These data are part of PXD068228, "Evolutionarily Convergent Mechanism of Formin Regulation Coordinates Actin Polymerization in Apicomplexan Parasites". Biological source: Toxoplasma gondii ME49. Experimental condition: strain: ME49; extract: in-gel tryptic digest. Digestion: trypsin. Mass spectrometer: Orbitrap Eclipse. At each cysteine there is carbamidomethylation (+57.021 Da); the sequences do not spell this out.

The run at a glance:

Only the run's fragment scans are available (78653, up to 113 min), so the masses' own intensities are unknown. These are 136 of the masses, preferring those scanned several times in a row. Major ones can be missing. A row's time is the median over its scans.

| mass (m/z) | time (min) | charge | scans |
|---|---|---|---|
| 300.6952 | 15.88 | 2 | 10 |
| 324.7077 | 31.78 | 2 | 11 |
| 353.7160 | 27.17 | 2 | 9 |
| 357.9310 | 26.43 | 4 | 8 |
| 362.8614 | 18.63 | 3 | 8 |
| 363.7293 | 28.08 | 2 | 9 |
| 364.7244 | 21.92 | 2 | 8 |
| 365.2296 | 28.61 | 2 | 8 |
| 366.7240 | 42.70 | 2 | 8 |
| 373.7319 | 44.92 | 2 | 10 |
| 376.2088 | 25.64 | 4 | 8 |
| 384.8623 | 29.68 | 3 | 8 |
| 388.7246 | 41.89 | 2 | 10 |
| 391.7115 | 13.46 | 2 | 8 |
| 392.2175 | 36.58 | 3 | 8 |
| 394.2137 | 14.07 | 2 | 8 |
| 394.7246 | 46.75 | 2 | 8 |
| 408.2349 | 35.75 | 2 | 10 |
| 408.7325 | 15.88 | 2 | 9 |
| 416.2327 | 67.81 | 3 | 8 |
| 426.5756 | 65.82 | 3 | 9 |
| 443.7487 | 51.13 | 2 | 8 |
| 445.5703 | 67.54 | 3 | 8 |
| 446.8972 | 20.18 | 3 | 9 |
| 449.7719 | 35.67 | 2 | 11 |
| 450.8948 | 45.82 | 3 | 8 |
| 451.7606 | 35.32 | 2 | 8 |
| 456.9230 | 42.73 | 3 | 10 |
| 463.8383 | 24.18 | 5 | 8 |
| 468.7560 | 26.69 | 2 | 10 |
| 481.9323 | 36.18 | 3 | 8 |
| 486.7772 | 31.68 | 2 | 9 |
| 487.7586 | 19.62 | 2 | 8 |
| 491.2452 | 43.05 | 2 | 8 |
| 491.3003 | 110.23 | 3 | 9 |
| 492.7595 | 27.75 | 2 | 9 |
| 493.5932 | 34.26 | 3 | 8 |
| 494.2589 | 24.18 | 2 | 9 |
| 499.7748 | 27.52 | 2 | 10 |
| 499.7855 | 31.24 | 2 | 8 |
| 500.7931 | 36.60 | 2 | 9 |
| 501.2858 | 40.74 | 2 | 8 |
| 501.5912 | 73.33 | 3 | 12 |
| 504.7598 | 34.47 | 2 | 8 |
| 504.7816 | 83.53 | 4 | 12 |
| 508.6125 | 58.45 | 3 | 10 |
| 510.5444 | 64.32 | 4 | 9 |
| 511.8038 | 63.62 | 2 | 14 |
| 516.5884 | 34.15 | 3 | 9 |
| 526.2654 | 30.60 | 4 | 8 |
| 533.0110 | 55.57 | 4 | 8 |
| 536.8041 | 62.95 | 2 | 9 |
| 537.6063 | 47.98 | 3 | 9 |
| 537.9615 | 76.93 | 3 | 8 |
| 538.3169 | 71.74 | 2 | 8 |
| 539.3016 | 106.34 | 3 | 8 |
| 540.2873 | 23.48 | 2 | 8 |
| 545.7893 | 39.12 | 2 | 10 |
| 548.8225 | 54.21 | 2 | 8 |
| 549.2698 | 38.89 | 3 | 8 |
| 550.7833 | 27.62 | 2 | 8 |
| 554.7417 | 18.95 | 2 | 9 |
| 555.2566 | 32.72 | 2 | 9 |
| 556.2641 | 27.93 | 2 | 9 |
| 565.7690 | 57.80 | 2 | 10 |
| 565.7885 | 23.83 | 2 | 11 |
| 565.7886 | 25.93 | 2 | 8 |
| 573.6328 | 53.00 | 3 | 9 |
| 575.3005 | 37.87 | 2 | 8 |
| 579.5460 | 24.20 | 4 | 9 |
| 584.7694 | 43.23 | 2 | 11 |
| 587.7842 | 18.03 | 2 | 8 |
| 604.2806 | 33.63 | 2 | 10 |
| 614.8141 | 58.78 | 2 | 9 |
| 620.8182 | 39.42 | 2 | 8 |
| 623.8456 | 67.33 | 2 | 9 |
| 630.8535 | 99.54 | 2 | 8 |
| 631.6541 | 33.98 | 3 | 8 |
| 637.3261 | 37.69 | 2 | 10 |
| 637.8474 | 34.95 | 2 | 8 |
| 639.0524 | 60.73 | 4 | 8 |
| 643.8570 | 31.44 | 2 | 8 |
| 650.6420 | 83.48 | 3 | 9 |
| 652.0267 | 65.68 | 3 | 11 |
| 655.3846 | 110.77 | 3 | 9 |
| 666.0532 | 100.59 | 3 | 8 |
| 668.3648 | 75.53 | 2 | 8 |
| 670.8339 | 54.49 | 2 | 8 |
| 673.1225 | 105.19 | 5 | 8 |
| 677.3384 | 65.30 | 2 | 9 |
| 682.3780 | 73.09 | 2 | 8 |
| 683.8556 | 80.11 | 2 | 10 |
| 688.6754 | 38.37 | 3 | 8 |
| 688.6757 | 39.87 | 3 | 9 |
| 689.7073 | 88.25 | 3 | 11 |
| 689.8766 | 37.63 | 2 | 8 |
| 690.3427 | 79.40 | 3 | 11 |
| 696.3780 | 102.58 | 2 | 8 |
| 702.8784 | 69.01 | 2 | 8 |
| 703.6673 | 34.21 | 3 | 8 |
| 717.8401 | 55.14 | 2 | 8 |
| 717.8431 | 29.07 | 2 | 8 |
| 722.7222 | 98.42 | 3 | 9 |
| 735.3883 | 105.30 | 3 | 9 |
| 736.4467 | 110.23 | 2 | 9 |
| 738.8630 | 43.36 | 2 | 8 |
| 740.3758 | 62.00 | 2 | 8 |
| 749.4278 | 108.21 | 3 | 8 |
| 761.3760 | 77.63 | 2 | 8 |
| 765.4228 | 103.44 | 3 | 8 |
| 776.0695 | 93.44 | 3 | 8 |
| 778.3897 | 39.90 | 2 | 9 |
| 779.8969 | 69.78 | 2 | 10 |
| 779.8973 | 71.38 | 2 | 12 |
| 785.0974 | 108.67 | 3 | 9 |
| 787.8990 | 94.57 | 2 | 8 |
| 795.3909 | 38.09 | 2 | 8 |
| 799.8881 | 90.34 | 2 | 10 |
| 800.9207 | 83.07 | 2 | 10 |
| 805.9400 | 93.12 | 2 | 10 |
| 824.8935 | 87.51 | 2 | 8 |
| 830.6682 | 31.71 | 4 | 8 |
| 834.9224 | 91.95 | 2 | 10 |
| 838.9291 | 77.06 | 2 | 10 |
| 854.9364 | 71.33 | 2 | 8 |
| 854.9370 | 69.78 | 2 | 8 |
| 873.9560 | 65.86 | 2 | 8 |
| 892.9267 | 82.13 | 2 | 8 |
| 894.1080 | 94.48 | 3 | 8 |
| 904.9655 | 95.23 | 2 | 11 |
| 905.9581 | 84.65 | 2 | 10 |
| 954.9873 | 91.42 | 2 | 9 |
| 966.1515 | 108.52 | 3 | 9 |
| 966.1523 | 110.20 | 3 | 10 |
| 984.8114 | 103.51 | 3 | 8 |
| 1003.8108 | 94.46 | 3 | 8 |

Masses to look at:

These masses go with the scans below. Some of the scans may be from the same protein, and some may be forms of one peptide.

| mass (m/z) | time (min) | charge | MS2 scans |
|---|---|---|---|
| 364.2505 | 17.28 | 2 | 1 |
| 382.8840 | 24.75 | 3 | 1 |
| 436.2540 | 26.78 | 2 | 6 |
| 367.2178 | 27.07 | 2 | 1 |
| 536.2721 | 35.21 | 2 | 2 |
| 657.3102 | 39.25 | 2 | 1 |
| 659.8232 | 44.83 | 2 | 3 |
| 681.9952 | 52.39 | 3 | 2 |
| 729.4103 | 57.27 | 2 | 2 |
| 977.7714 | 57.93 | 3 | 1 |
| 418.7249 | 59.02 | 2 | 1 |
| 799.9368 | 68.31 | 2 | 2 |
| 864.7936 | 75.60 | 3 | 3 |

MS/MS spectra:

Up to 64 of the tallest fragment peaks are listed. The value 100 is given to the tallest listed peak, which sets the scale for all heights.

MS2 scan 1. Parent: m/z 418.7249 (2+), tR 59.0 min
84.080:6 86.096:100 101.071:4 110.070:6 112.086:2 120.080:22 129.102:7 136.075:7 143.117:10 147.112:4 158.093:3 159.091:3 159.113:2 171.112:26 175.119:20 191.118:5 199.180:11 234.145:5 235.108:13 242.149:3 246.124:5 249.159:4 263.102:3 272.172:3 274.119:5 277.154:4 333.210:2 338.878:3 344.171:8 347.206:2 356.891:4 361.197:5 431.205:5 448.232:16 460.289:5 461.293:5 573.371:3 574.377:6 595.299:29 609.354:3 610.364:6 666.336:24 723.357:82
Match: LGAFSWR
Probability: 99%
From: Uncharacterized protein (TGME49_201140, S8F9Q8)
Identified fragments:
175.119  y1+
361.197  y2+
448.232  y3+
595.299  y4+
666.336  y5+
723.357  y6+
171.112  b2+
242.149  b3+
158.093  y1-NH3+
344.171  y2-NH3+
431.205  y3-NH3+
143.117  a2+
235.108  internal FS
246.124  internal SW-CO
274.119  internal SW
86.096  imm L/I
112.086  imm R-NH3
120.080  imm F
159.091  imm W

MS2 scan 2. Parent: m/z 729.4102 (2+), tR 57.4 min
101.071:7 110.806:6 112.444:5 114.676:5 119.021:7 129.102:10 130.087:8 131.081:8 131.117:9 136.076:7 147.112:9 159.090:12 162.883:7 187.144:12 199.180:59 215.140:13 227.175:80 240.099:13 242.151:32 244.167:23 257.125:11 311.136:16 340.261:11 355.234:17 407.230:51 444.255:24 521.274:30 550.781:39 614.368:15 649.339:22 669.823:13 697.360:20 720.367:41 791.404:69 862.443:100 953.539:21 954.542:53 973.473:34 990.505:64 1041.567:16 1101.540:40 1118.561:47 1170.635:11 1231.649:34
Match: LLLQQAAAQNPYK
Probability: 99%
From: Uncharacterized protein (TGME49_201140, S8F9Q8)
Identified fragments:
147.112  y1+
407.230  y3+
521.274  y4+
649.339  y5+
720.367  y6+
791.404  y7+
862.443  y8+
990.505  y9+
1118.561  y10+
1231.649  y11+
227.175  b2+
340.261  b3+
129.102  y1-H2O+
130.087  y1-NH3+
973.473  y9-NH3+
1101.540  y10-NH3+
199.180  a2+
242.151  internal LQ
257.125  internal QQ
355.234  internal LLQ
101.071  imm Q
136.076  imm Y

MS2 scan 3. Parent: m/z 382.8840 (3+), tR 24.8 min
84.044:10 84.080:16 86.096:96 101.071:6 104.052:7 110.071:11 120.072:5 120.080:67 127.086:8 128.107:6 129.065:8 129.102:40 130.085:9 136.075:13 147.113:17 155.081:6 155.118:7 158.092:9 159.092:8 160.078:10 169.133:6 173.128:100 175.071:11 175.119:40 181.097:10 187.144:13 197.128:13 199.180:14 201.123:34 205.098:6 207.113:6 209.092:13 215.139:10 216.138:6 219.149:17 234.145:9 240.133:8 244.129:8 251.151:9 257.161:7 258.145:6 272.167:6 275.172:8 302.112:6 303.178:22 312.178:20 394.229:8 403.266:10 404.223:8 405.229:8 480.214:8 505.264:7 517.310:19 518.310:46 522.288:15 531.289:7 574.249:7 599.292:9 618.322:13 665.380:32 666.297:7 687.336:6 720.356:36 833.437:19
Match: ISLLSDDKQK
Probability: 99%
From: Uncharacterized protein (TGME49_201140, S8F9Q8)
Identified fragments:
147.113  y1+
275.172  y2+
403.266  y3+
720.356  y6+
833.437  y7+
201.123  b2+
129.102  y1-H2O+
130.085  y1-NH3+
257.161  y2-H2O+
258.145  y2-NH3+
173.128  a2+
84.044  imm Q-NH3
84.080  imm K-NH3
86.096  imm L/I
101.071  imm Q

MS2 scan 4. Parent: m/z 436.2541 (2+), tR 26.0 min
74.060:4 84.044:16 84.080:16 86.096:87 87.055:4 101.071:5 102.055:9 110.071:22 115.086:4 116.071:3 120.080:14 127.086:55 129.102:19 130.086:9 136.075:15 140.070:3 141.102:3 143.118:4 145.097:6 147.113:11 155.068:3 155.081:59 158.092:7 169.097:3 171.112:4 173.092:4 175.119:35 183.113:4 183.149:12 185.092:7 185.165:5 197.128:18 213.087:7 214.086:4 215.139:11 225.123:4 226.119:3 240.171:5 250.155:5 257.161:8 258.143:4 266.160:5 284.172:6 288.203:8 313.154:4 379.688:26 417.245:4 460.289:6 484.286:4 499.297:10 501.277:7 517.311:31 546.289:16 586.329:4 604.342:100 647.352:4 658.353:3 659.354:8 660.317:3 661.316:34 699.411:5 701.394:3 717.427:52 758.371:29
Match: GPLSGSVVR
Probability: 99%
From: Uncharacterized protein (TGME49_201140, S8F9Q8)
Identified fragments:
175.119  y1+
460.289  y4+
517.311  y5+
604.342  y6+
717.427  y7+
155.081  b2+
158.092  y1-NH3+
257.161  y2-NH3+
499.297  y5-H2O+
586.329  y6-H2O+
699.411  y7-H2O+
250.155  b3-H2O+
127.086  a2+
240.171  a3+
258.143  internal LSG
86.096  imm L/I

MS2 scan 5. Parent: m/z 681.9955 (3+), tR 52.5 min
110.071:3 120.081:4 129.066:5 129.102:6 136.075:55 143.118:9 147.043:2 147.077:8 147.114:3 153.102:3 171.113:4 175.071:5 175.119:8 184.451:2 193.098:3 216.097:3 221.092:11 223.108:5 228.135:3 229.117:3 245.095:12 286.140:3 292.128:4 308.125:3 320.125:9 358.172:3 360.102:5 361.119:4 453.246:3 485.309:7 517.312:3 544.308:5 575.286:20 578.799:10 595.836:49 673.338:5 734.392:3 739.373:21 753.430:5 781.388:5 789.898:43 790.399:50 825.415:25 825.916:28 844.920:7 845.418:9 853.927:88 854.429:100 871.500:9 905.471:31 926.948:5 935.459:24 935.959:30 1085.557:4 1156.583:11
Match: SSYGATDGDYRGPLSGSVVR
Probability: 90%
From: Uncharacterized protein (TGME49_201140, S8F9Q8)
Identified fragments:
175.119  y1+
517.312  y5+
871.500  y9+
595.836  y11++
739.373  y14++
789.898  y15++
825.415  y16++
853.927  y17++
935.459  y18++
175.071  b2+
781.388  y15-NH3++
844.920  y17-H2O++
845.418  y17-NH3++
926.948  y18-NH3++
320.125  b3-H2O+
147.077  a2+
129.066  internal GA
193.098  internal YG-CO
221.092  internal YG
292.128  internal YGA
308.125  internal SYG
136.075  imm Y
790.399  y15++ isotope
825.916  y16++ isotope
854.429  y17++ isotope
935.959  y18++ isotope

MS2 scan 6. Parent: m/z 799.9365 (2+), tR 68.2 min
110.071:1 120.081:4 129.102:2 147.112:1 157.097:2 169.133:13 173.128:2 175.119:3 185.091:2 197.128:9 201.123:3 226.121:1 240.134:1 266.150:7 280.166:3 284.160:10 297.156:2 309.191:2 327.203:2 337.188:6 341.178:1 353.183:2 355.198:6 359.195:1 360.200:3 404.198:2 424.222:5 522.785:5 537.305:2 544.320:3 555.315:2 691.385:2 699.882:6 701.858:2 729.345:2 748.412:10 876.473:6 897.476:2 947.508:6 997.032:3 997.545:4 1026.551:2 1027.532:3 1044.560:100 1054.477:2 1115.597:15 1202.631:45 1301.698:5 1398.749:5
Match: LSPVSAPAQGFALGQR
Probability: 99%
From: Uncharacterized protein (TGME49_201140, S8F9Q8)
Identified fragments:
175.119  y1+
360.200  y3+
544.320  y5+
691.385  y6+
748.412  y7+
876.473  y8+
947.508  y9+
1044.560  y10+
522.785  y10++
1115.597  y11+
1202.631  y12+
1301.698  y13+
1398.749  y14+
699.882  y14++
201.123  b2+
555.315  b6+
1027.532  y10-NH3+
280.166  b3-H2O+
537.305  b6-H2O+
173.128  a2+
157.097  internal SP-CO
169.133  internal PV-CO
185.091  internal SP
197.128  internal PV
240.134  internal APA
266.150  internal SPV-H2O
284.160  internal SPV
297.156  internal PAQ
355.198  internal PVSA
120.081  imm F

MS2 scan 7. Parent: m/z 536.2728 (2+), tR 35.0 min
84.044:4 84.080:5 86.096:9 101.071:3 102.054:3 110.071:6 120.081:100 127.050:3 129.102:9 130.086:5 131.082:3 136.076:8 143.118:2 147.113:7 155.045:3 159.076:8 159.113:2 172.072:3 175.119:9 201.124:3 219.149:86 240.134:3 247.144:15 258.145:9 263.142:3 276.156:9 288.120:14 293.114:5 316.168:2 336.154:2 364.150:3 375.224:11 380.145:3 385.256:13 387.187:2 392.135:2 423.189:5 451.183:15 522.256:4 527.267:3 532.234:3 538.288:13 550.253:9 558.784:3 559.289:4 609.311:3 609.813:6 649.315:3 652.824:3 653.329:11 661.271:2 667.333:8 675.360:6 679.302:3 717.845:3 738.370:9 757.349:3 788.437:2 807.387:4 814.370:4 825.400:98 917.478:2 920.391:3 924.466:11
Match: FVSAEYVEK
Probability: 99%
From: Uncharacterized protein (TGME49_201140, S8F9Q8)
Identified fragments:
147.113  y1+
276.156  y2+
375.224  y3+
538.288  y4+
667.333  y5+
738.370  y6+
825.400  y7+
924.466  y8+
247.144  b2+
129.102  y1-H2O+
130.086  y1-NH3+
258.145  y2-H2O+
649.315  y5-H2O+
807.387  y7-H2O+
316.168  b3-H2O+
219.149  a2+
527.267  prec-H2O++
131.082  internal SA-CO
159.076  internal SA
288.120  internal SAE
293.114  internal EY
364.150  internal AEY
387.187  internal VSAE
451.183  internal SAEY
84.044  imm E-H2O
84.080  imm K-NH3
102.054  imm E
120.081  imm F
136.076  imm Y

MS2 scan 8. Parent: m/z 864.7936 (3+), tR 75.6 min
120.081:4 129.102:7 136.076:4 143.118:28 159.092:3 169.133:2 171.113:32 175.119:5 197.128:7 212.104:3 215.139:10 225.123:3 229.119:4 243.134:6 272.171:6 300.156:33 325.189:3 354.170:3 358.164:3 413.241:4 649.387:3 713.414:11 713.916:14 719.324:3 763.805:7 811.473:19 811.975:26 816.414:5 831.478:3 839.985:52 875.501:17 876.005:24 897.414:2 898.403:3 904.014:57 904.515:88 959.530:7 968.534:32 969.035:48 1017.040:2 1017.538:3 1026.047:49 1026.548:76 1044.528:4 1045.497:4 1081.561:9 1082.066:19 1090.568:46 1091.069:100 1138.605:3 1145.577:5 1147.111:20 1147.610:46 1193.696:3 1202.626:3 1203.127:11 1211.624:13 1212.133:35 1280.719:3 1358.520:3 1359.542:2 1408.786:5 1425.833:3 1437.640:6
Match: AVEIEDEGAGPVGASTSASPLILRPR
Probability: 99%
From: Uncharacterized protein (TGME49_201140, S8F9Q8)
Identified fragments:
175.119  y1+
272.171  y2+
649.387  y12++
1425.833  y14+
713.414  y14++
811.473  y16++
839.985  y17++
875.501  y18++
904.014  y19++
968.534  y20++
1026.047  y21++
1090.568  y22++
1147.111  y23++
1211.624  y24++
171.113  b2+
300.156  b3+
413.241  b4+
1193.696  y11-NH3+
1280.719  y12-NH3+
1408.786  y14-NH3+
831.478  y17-NH3++
959.530  y20-H2O++
1017.040  y21-H2O++
1017.538  y21-NH3++
1081.561  y22-H2O++
1082.066  y22-NH3++
1138.605  y23-NH3++
1202.626  y24-H2O++
1203.127  y24-NH3++
143.118  a2+
169.133  internal PV-CO
197.128  internal PV
215.139  internal EI-CO
225.123  internal EI-H2O
229.119  internal VE
243.134  internal EI
325.189  internal AGPV
713.916  y14++ isotope
811.975  y16++ isotope
876.005  y18++ isotope
904.515  y19++ isotope
969.035  y20++ isotope
1026.548  y21++ isotope
1091.069  y22++ isotope
1147.610  y23++ isotope
1212.133  y24++ isotope

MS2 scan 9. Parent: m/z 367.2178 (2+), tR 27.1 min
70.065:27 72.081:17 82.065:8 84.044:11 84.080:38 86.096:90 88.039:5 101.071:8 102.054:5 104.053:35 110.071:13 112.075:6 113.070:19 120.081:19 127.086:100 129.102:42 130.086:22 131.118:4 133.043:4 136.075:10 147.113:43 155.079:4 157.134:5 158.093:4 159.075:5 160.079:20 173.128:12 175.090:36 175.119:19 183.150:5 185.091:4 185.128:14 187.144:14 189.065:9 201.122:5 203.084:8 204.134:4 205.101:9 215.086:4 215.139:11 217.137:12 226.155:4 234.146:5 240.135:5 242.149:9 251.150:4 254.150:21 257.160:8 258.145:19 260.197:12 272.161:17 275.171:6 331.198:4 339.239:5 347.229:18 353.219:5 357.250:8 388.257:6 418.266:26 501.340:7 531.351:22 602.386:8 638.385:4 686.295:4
Match: AMIASIK
Probability: 98%
From: Uncharacterized protein (TGME49_201140, S8F9Q8)
Identified fragments:
147.113  y1+
260.197  y2+
347.229  y3+
418.266  y4+
531.351  y5+
203.084  b2+
129.102  y1-H2O+
130.086  y1-NH3+
201.122  y4-NH3++
175.090  a2+
254.150  internal IAS-H2O
272.161  internal IAS
84.080  imm K-NH3
86.096  imm L/I
104.053  imm M

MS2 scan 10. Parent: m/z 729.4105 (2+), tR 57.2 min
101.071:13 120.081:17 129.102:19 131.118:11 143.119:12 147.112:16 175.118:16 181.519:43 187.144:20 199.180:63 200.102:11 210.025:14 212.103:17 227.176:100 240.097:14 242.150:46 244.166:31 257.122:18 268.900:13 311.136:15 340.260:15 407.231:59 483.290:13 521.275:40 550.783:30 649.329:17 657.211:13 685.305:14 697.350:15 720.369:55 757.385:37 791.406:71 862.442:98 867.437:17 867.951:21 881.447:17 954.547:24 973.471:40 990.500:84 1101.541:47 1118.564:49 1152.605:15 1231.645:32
The same precursor as scan 2 and at about the same time. The peaks in common include scan 2's y4+, y5+, y6+, y7+, y8+, y9+, y10+ and y11+.
Match: LLLQQAAAQNPYK
Probability: 99%
From: Uncharacterized protein (TGME49_201140, S8F9Q8)
Identified fragments:
147.112  y1+
407.231  y3+
521.275  y4+
649.329  y5+
720.369  y6+
791.406  y7+
862.442  y8+
990.500  y9+
1118.564  y10+
1231.645  y11+
227.176  b2+
340.260  b3+
129.102  y1-H2O+
973.471  y9-NH3+
1101.541  y10-NH3+
199.180  a2+
200.102  internal QA
212.103  internal NP
242.150  internal LQ
257.122  internal QQ
483.290  internal LLQQ
101.071  imm Q

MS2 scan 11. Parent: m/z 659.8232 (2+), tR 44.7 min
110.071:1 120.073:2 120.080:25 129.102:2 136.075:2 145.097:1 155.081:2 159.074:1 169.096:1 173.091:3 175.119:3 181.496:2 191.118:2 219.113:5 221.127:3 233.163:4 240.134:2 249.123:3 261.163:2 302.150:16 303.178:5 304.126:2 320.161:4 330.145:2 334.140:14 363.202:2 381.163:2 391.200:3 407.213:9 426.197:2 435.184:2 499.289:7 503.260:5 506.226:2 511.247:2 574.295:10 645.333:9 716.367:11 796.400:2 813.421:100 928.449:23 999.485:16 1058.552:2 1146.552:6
Match: ATFADPAAAAEAGR
Probability: 99%
From: Uncharacterized protein (TGME49_201140, S8F9Q8)
Identified fragments:
175.119  y1+
303.178  y3+
503.260  y5+
574.295  y6+
645.333  y7+
716.367  y8+
813.421  y9+
407.213  y9++
928.449  y10+
999.485  y11+
1146.552  y12+
173.091  b2+
320.161  b3+
391.200  b4+
506.226  b5+
796.400  y9-NH3+
155.081  b2-H2O+
302.150  b3-H2O+
145.097  a2+
363.202  a4+
169.096  internal PA
191.118  internal FA-CO
219.113  internal FA
221.127  internal TF-CO
240.134  internal PAA
249.123  internal TF
334.140  internal FAD
435.184  internal TFAD
511.247  internal PAAAAE
120.080  imm F

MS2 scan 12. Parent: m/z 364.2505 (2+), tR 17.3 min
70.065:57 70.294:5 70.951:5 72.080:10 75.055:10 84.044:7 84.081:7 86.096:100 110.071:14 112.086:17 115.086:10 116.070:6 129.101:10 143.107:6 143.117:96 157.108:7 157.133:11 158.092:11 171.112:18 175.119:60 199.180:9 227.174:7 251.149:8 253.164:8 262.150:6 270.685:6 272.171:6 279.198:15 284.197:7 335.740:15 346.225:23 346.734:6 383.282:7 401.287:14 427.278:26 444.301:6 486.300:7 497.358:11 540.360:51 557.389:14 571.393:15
Match: no peptide assigned

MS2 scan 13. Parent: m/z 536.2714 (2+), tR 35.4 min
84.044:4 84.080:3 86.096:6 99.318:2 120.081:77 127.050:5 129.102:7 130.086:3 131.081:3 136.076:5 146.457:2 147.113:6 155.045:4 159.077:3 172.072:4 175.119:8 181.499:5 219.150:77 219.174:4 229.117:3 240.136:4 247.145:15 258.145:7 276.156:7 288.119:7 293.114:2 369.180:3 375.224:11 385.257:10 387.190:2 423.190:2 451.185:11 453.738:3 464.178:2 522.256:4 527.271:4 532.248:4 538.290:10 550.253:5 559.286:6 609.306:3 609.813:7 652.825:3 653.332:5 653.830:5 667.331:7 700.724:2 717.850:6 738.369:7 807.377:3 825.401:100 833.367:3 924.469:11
The same precursor as scan 7 and at about the same time. Shared peaks include that scan's y1+, y2+, y3+, y4+, y5+, y6+, y7+ and y8+.
Match: FVSAEYVEK
Probability: 99%
From: Uncharacterized protein (TGME49_201140, S8F9Q8)
Identified fragments:
147.113  y1+
276.156  y2+
375.224  y3+
538.290  y4+
667.331  y5+
738.369  y6+
825.401  y7+
924.469  y8+
247.145  b2+
129.102  y1-H2O+
130.086  y1-NH3+
258.145  y2-H2O+
453.738  y8-H2O++
219.150  a2+
527.271  prec-H2O++
131.081  internal SA-CO
159.077  internal SA
229.117  internal VE
288.119  internal SAE
293.114  internal EY
387.190  internal VSAE
451.185  internal SAEY
84.044  imm E-H2O
84.080  imm K-NH3
120.081  imm F
136.076  imm Y

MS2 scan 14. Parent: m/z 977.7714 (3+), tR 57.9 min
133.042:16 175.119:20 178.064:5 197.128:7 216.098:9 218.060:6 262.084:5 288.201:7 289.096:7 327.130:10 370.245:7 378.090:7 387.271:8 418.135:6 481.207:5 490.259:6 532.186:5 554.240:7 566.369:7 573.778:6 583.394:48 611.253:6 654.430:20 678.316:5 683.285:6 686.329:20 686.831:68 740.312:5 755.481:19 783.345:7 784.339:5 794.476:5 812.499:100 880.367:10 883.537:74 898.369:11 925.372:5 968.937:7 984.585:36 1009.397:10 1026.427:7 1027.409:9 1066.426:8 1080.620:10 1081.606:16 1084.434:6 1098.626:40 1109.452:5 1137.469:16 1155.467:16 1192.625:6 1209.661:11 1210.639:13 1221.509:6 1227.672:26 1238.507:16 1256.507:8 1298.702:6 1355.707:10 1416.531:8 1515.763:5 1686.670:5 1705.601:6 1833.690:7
Match: ETGGPGFHDEGATCCGAENTAGTAPVVLR
Probability: 99%
From: Uncharacterized protein (TGME49_201140, S8F9Q8)
Identified fragments:
175.119  y1+
288.201  y2+
387.271  y3+
583.394  y5+
654.430  y6+
755.481  y7+
812.499  y8+
883.537  y9+
984.585  y10+
1098.626  y11+
1227.672  y12+
1298.702  y13+
1355.707  y14+
1515.763  y15+
783.345  b8+
898.369  b9+
1027.409  b10+
1084.434  b11+
1155.467  b12+
1256.507  b13+
1416.531  b14+
1833.690  b18+
370.245  y3-NH3+
566.369  y5-NH3+
794.476  y8-H2O+
1080.620  y11-H2O+
1081.606  y11-NH3+
1209.661  y12-H2O+
1210.639  y12-NH3+
327.130  b4-H2O+
481.207  b6-H2O+
880.367  b9-H2O+
1009.397  b10-H2O+
1066.426  b11-H2O+
1137.469  b12-H2O+
1238.507  b13-H2O+
197.128  internal PV
216.098  internal NT
218.060  internal CG
262.084  internal TC
289.096  internal CGA
378.090  internal CCG
554.240  internal PGFHD
133.042  imm C(cam)

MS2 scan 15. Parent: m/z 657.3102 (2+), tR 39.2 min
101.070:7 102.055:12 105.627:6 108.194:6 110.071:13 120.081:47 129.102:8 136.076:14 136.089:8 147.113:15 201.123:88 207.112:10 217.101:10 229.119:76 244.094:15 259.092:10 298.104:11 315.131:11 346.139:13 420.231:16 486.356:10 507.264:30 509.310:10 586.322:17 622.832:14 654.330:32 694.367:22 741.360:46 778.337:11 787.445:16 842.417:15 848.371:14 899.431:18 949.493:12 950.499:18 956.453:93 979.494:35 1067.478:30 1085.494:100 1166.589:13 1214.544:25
Match: VEEGGTSFSCLK
Probability: 90%
From: Uncharacterized protein (TGME49_201140, S8F9Q8)
Identified fragments:
147.113  y1+
420.231  y3+
507.264  y4+
654.330  y5+
741.360  y6+
842.417  y7+
899.431  y8+
956.453  y9+
1085.494  y10+
1214.544  y11+
229.119  b2+
129.102  y1-H2O+
1067.478  y10-H2O+
201.123  a2+
244.094  internal EGG
259.092  internal EE
102.055  imm E
120.081  imm F

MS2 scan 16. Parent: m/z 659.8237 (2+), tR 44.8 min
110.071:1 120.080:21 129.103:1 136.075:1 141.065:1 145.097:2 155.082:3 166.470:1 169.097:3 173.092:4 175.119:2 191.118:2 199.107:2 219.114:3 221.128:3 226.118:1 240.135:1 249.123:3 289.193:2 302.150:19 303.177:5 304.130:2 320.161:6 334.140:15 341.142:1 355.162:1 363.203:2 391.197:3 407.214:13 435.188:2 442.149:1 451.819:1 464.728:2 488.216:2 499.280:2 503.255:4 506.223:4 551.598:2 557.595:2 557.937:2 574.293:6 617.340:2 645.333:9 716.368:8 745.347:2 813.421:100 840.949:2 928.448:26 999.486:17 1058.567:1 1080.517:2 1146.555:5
The same precursor as scan 11 and at about the same time. Recurring here: that scan's y6+, y7+, y8+, y9+, y9++, y10+, y11+ and y12+.
Match: ATFADPAAAAEAGR
Probability: 99%
From: Uncharacterized protein (TGME49_201140, S8F9Q8)
Identified fragments:
175.119  y1+
303.177  y3+
503.255  y5+
574.293  y6+
645.333  y7+
716.368  y8+
813.421  y9+
407.214  y9++
928.448  y10+
464.728  y10++
999.486  y11+
1146.555  y12+
173.092  b2+
320.161  b3+
391.197  b4+
506.223  b5+
745.347  b8+
155.082  b2-H2O+
302.150  b3-H2O+
488.216  b5-H2O+
145.097  a2+
363.203  a4+
169.097  internal PA
191.118  internal FA-CO
219.114  internal FA
221.128  internal TF-CO
240.135  internal PAA
249.123  internal TF
334.140  internal FAD
355.162  internal ADPA
435.188  internal TFAD
120.080  imm F

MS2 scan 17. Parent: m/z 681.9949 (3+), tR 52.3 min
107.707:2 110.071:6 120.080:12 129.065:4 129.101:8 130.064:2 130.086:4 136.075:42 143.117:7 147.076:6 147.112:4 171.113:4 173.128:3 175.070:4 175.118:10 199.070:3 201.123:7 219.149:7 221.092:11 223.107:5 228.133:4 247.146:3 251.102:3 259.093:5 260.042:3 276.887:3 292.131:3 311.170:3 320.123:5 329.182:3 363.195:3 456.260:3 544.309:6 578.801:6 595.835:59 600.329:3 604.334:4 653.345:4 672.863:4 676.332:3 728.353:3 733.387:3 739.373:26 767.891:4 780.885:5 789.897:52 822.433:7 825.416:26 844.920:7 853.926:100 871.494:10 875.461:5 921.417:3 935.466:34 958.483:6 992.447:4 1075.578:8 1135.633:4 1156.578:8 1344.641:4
Same precursor as scan 5 and at about the same time. Shared peaks include that scan's y1+, y9+, y11++, y14++, y15++, y16++, y17++ and y18++.
Match: SSYGATDGDYRGPLSGSVVR
Probability: 99%
From: Uncharacterized protein (TGME49_201140, S8F9Q8)
Identified fragments:
175.118  y1+
604.334  y6+
871.494  y9+
595.835  y11++
653.345  y12++
739.373  y14++
789.897  y15++
825.416  y16++
853.926  y17++
935.466  y18++
175.070  b2+
780.885  y15-H2O++
844.920  y17-H2O++
320.123  b3-H2O+
147.076  a2+
129.065  internal GA
173.128  internal LS-CO
201.123  internal LS
221.092  internal YG
223.107  internal SY-CO
251.102  internal SY
292.131  internal YGA
136.075  imm Y

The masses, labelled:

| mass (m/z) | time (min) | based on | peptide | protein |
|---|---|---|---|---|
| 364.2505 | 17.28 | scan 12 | unknown | - |
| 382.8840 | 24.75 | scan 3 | ISLLSDDKQK | Uncharacterized protein (S8F9Q8) |
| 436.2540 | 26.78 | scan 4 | GPLSGSVVR | Uncharacterized protein (S8F9Q8) |
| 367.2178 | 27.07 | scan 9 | AMIASIK | Uncharacterized protein (S8F9Q8) |
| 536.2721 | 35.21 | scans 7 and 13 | FVSAEYVEK | Uncharacterized protein (S8F9Q8) |
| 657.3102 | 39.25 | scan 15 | VEEGGTSFSCLK | Uncharacterized protein (S8F9Q8) |
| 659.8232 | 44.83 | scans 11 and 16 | ATFADPAAAAEAGR | Uncharacterized protein (S8F9Q8) |
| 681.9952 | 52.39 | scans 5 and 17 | SSYGATDGDYRGPLSGSVVR | Uncharacterized protein (S8F9Q8) |
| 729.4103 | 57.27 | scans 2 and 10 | LLLQQAAAQNPYK | Uncharacterized protein (S8F9Q8) |
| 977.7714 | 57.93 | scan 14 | ETGGPGFHDEGATCCGAENTAGTAPVVLR | Uncharacterized protein (S8F9Q8) |
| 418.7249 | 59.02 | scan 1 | LGAFSWR | Uncharacterized protein (S8F9Q8) |
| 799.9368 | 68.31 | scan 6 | LSPVSAPAQGFALGQR | Uncharacterized protein (S8F9Q8) |
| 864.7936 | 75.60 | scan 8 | AVEIEDEGAGPVGASTSASPLILRPR | Uncharacterized protein (S8F9Q8) |

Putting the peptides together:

- Scans 1, 2, 3, 4, 5, 6, 7, 8, 9, 10, 11, 13, 14, 15, 16 and 17: 12 peptides of Uncharacterized protein (TGME49_201140, S8F9Q8). These scans cover residues 84-90, 247-272, 293-328, 598-626, 664-677, 732-740, 791-797, 800-809, 839-851 and 897-908 of its 1051 residues.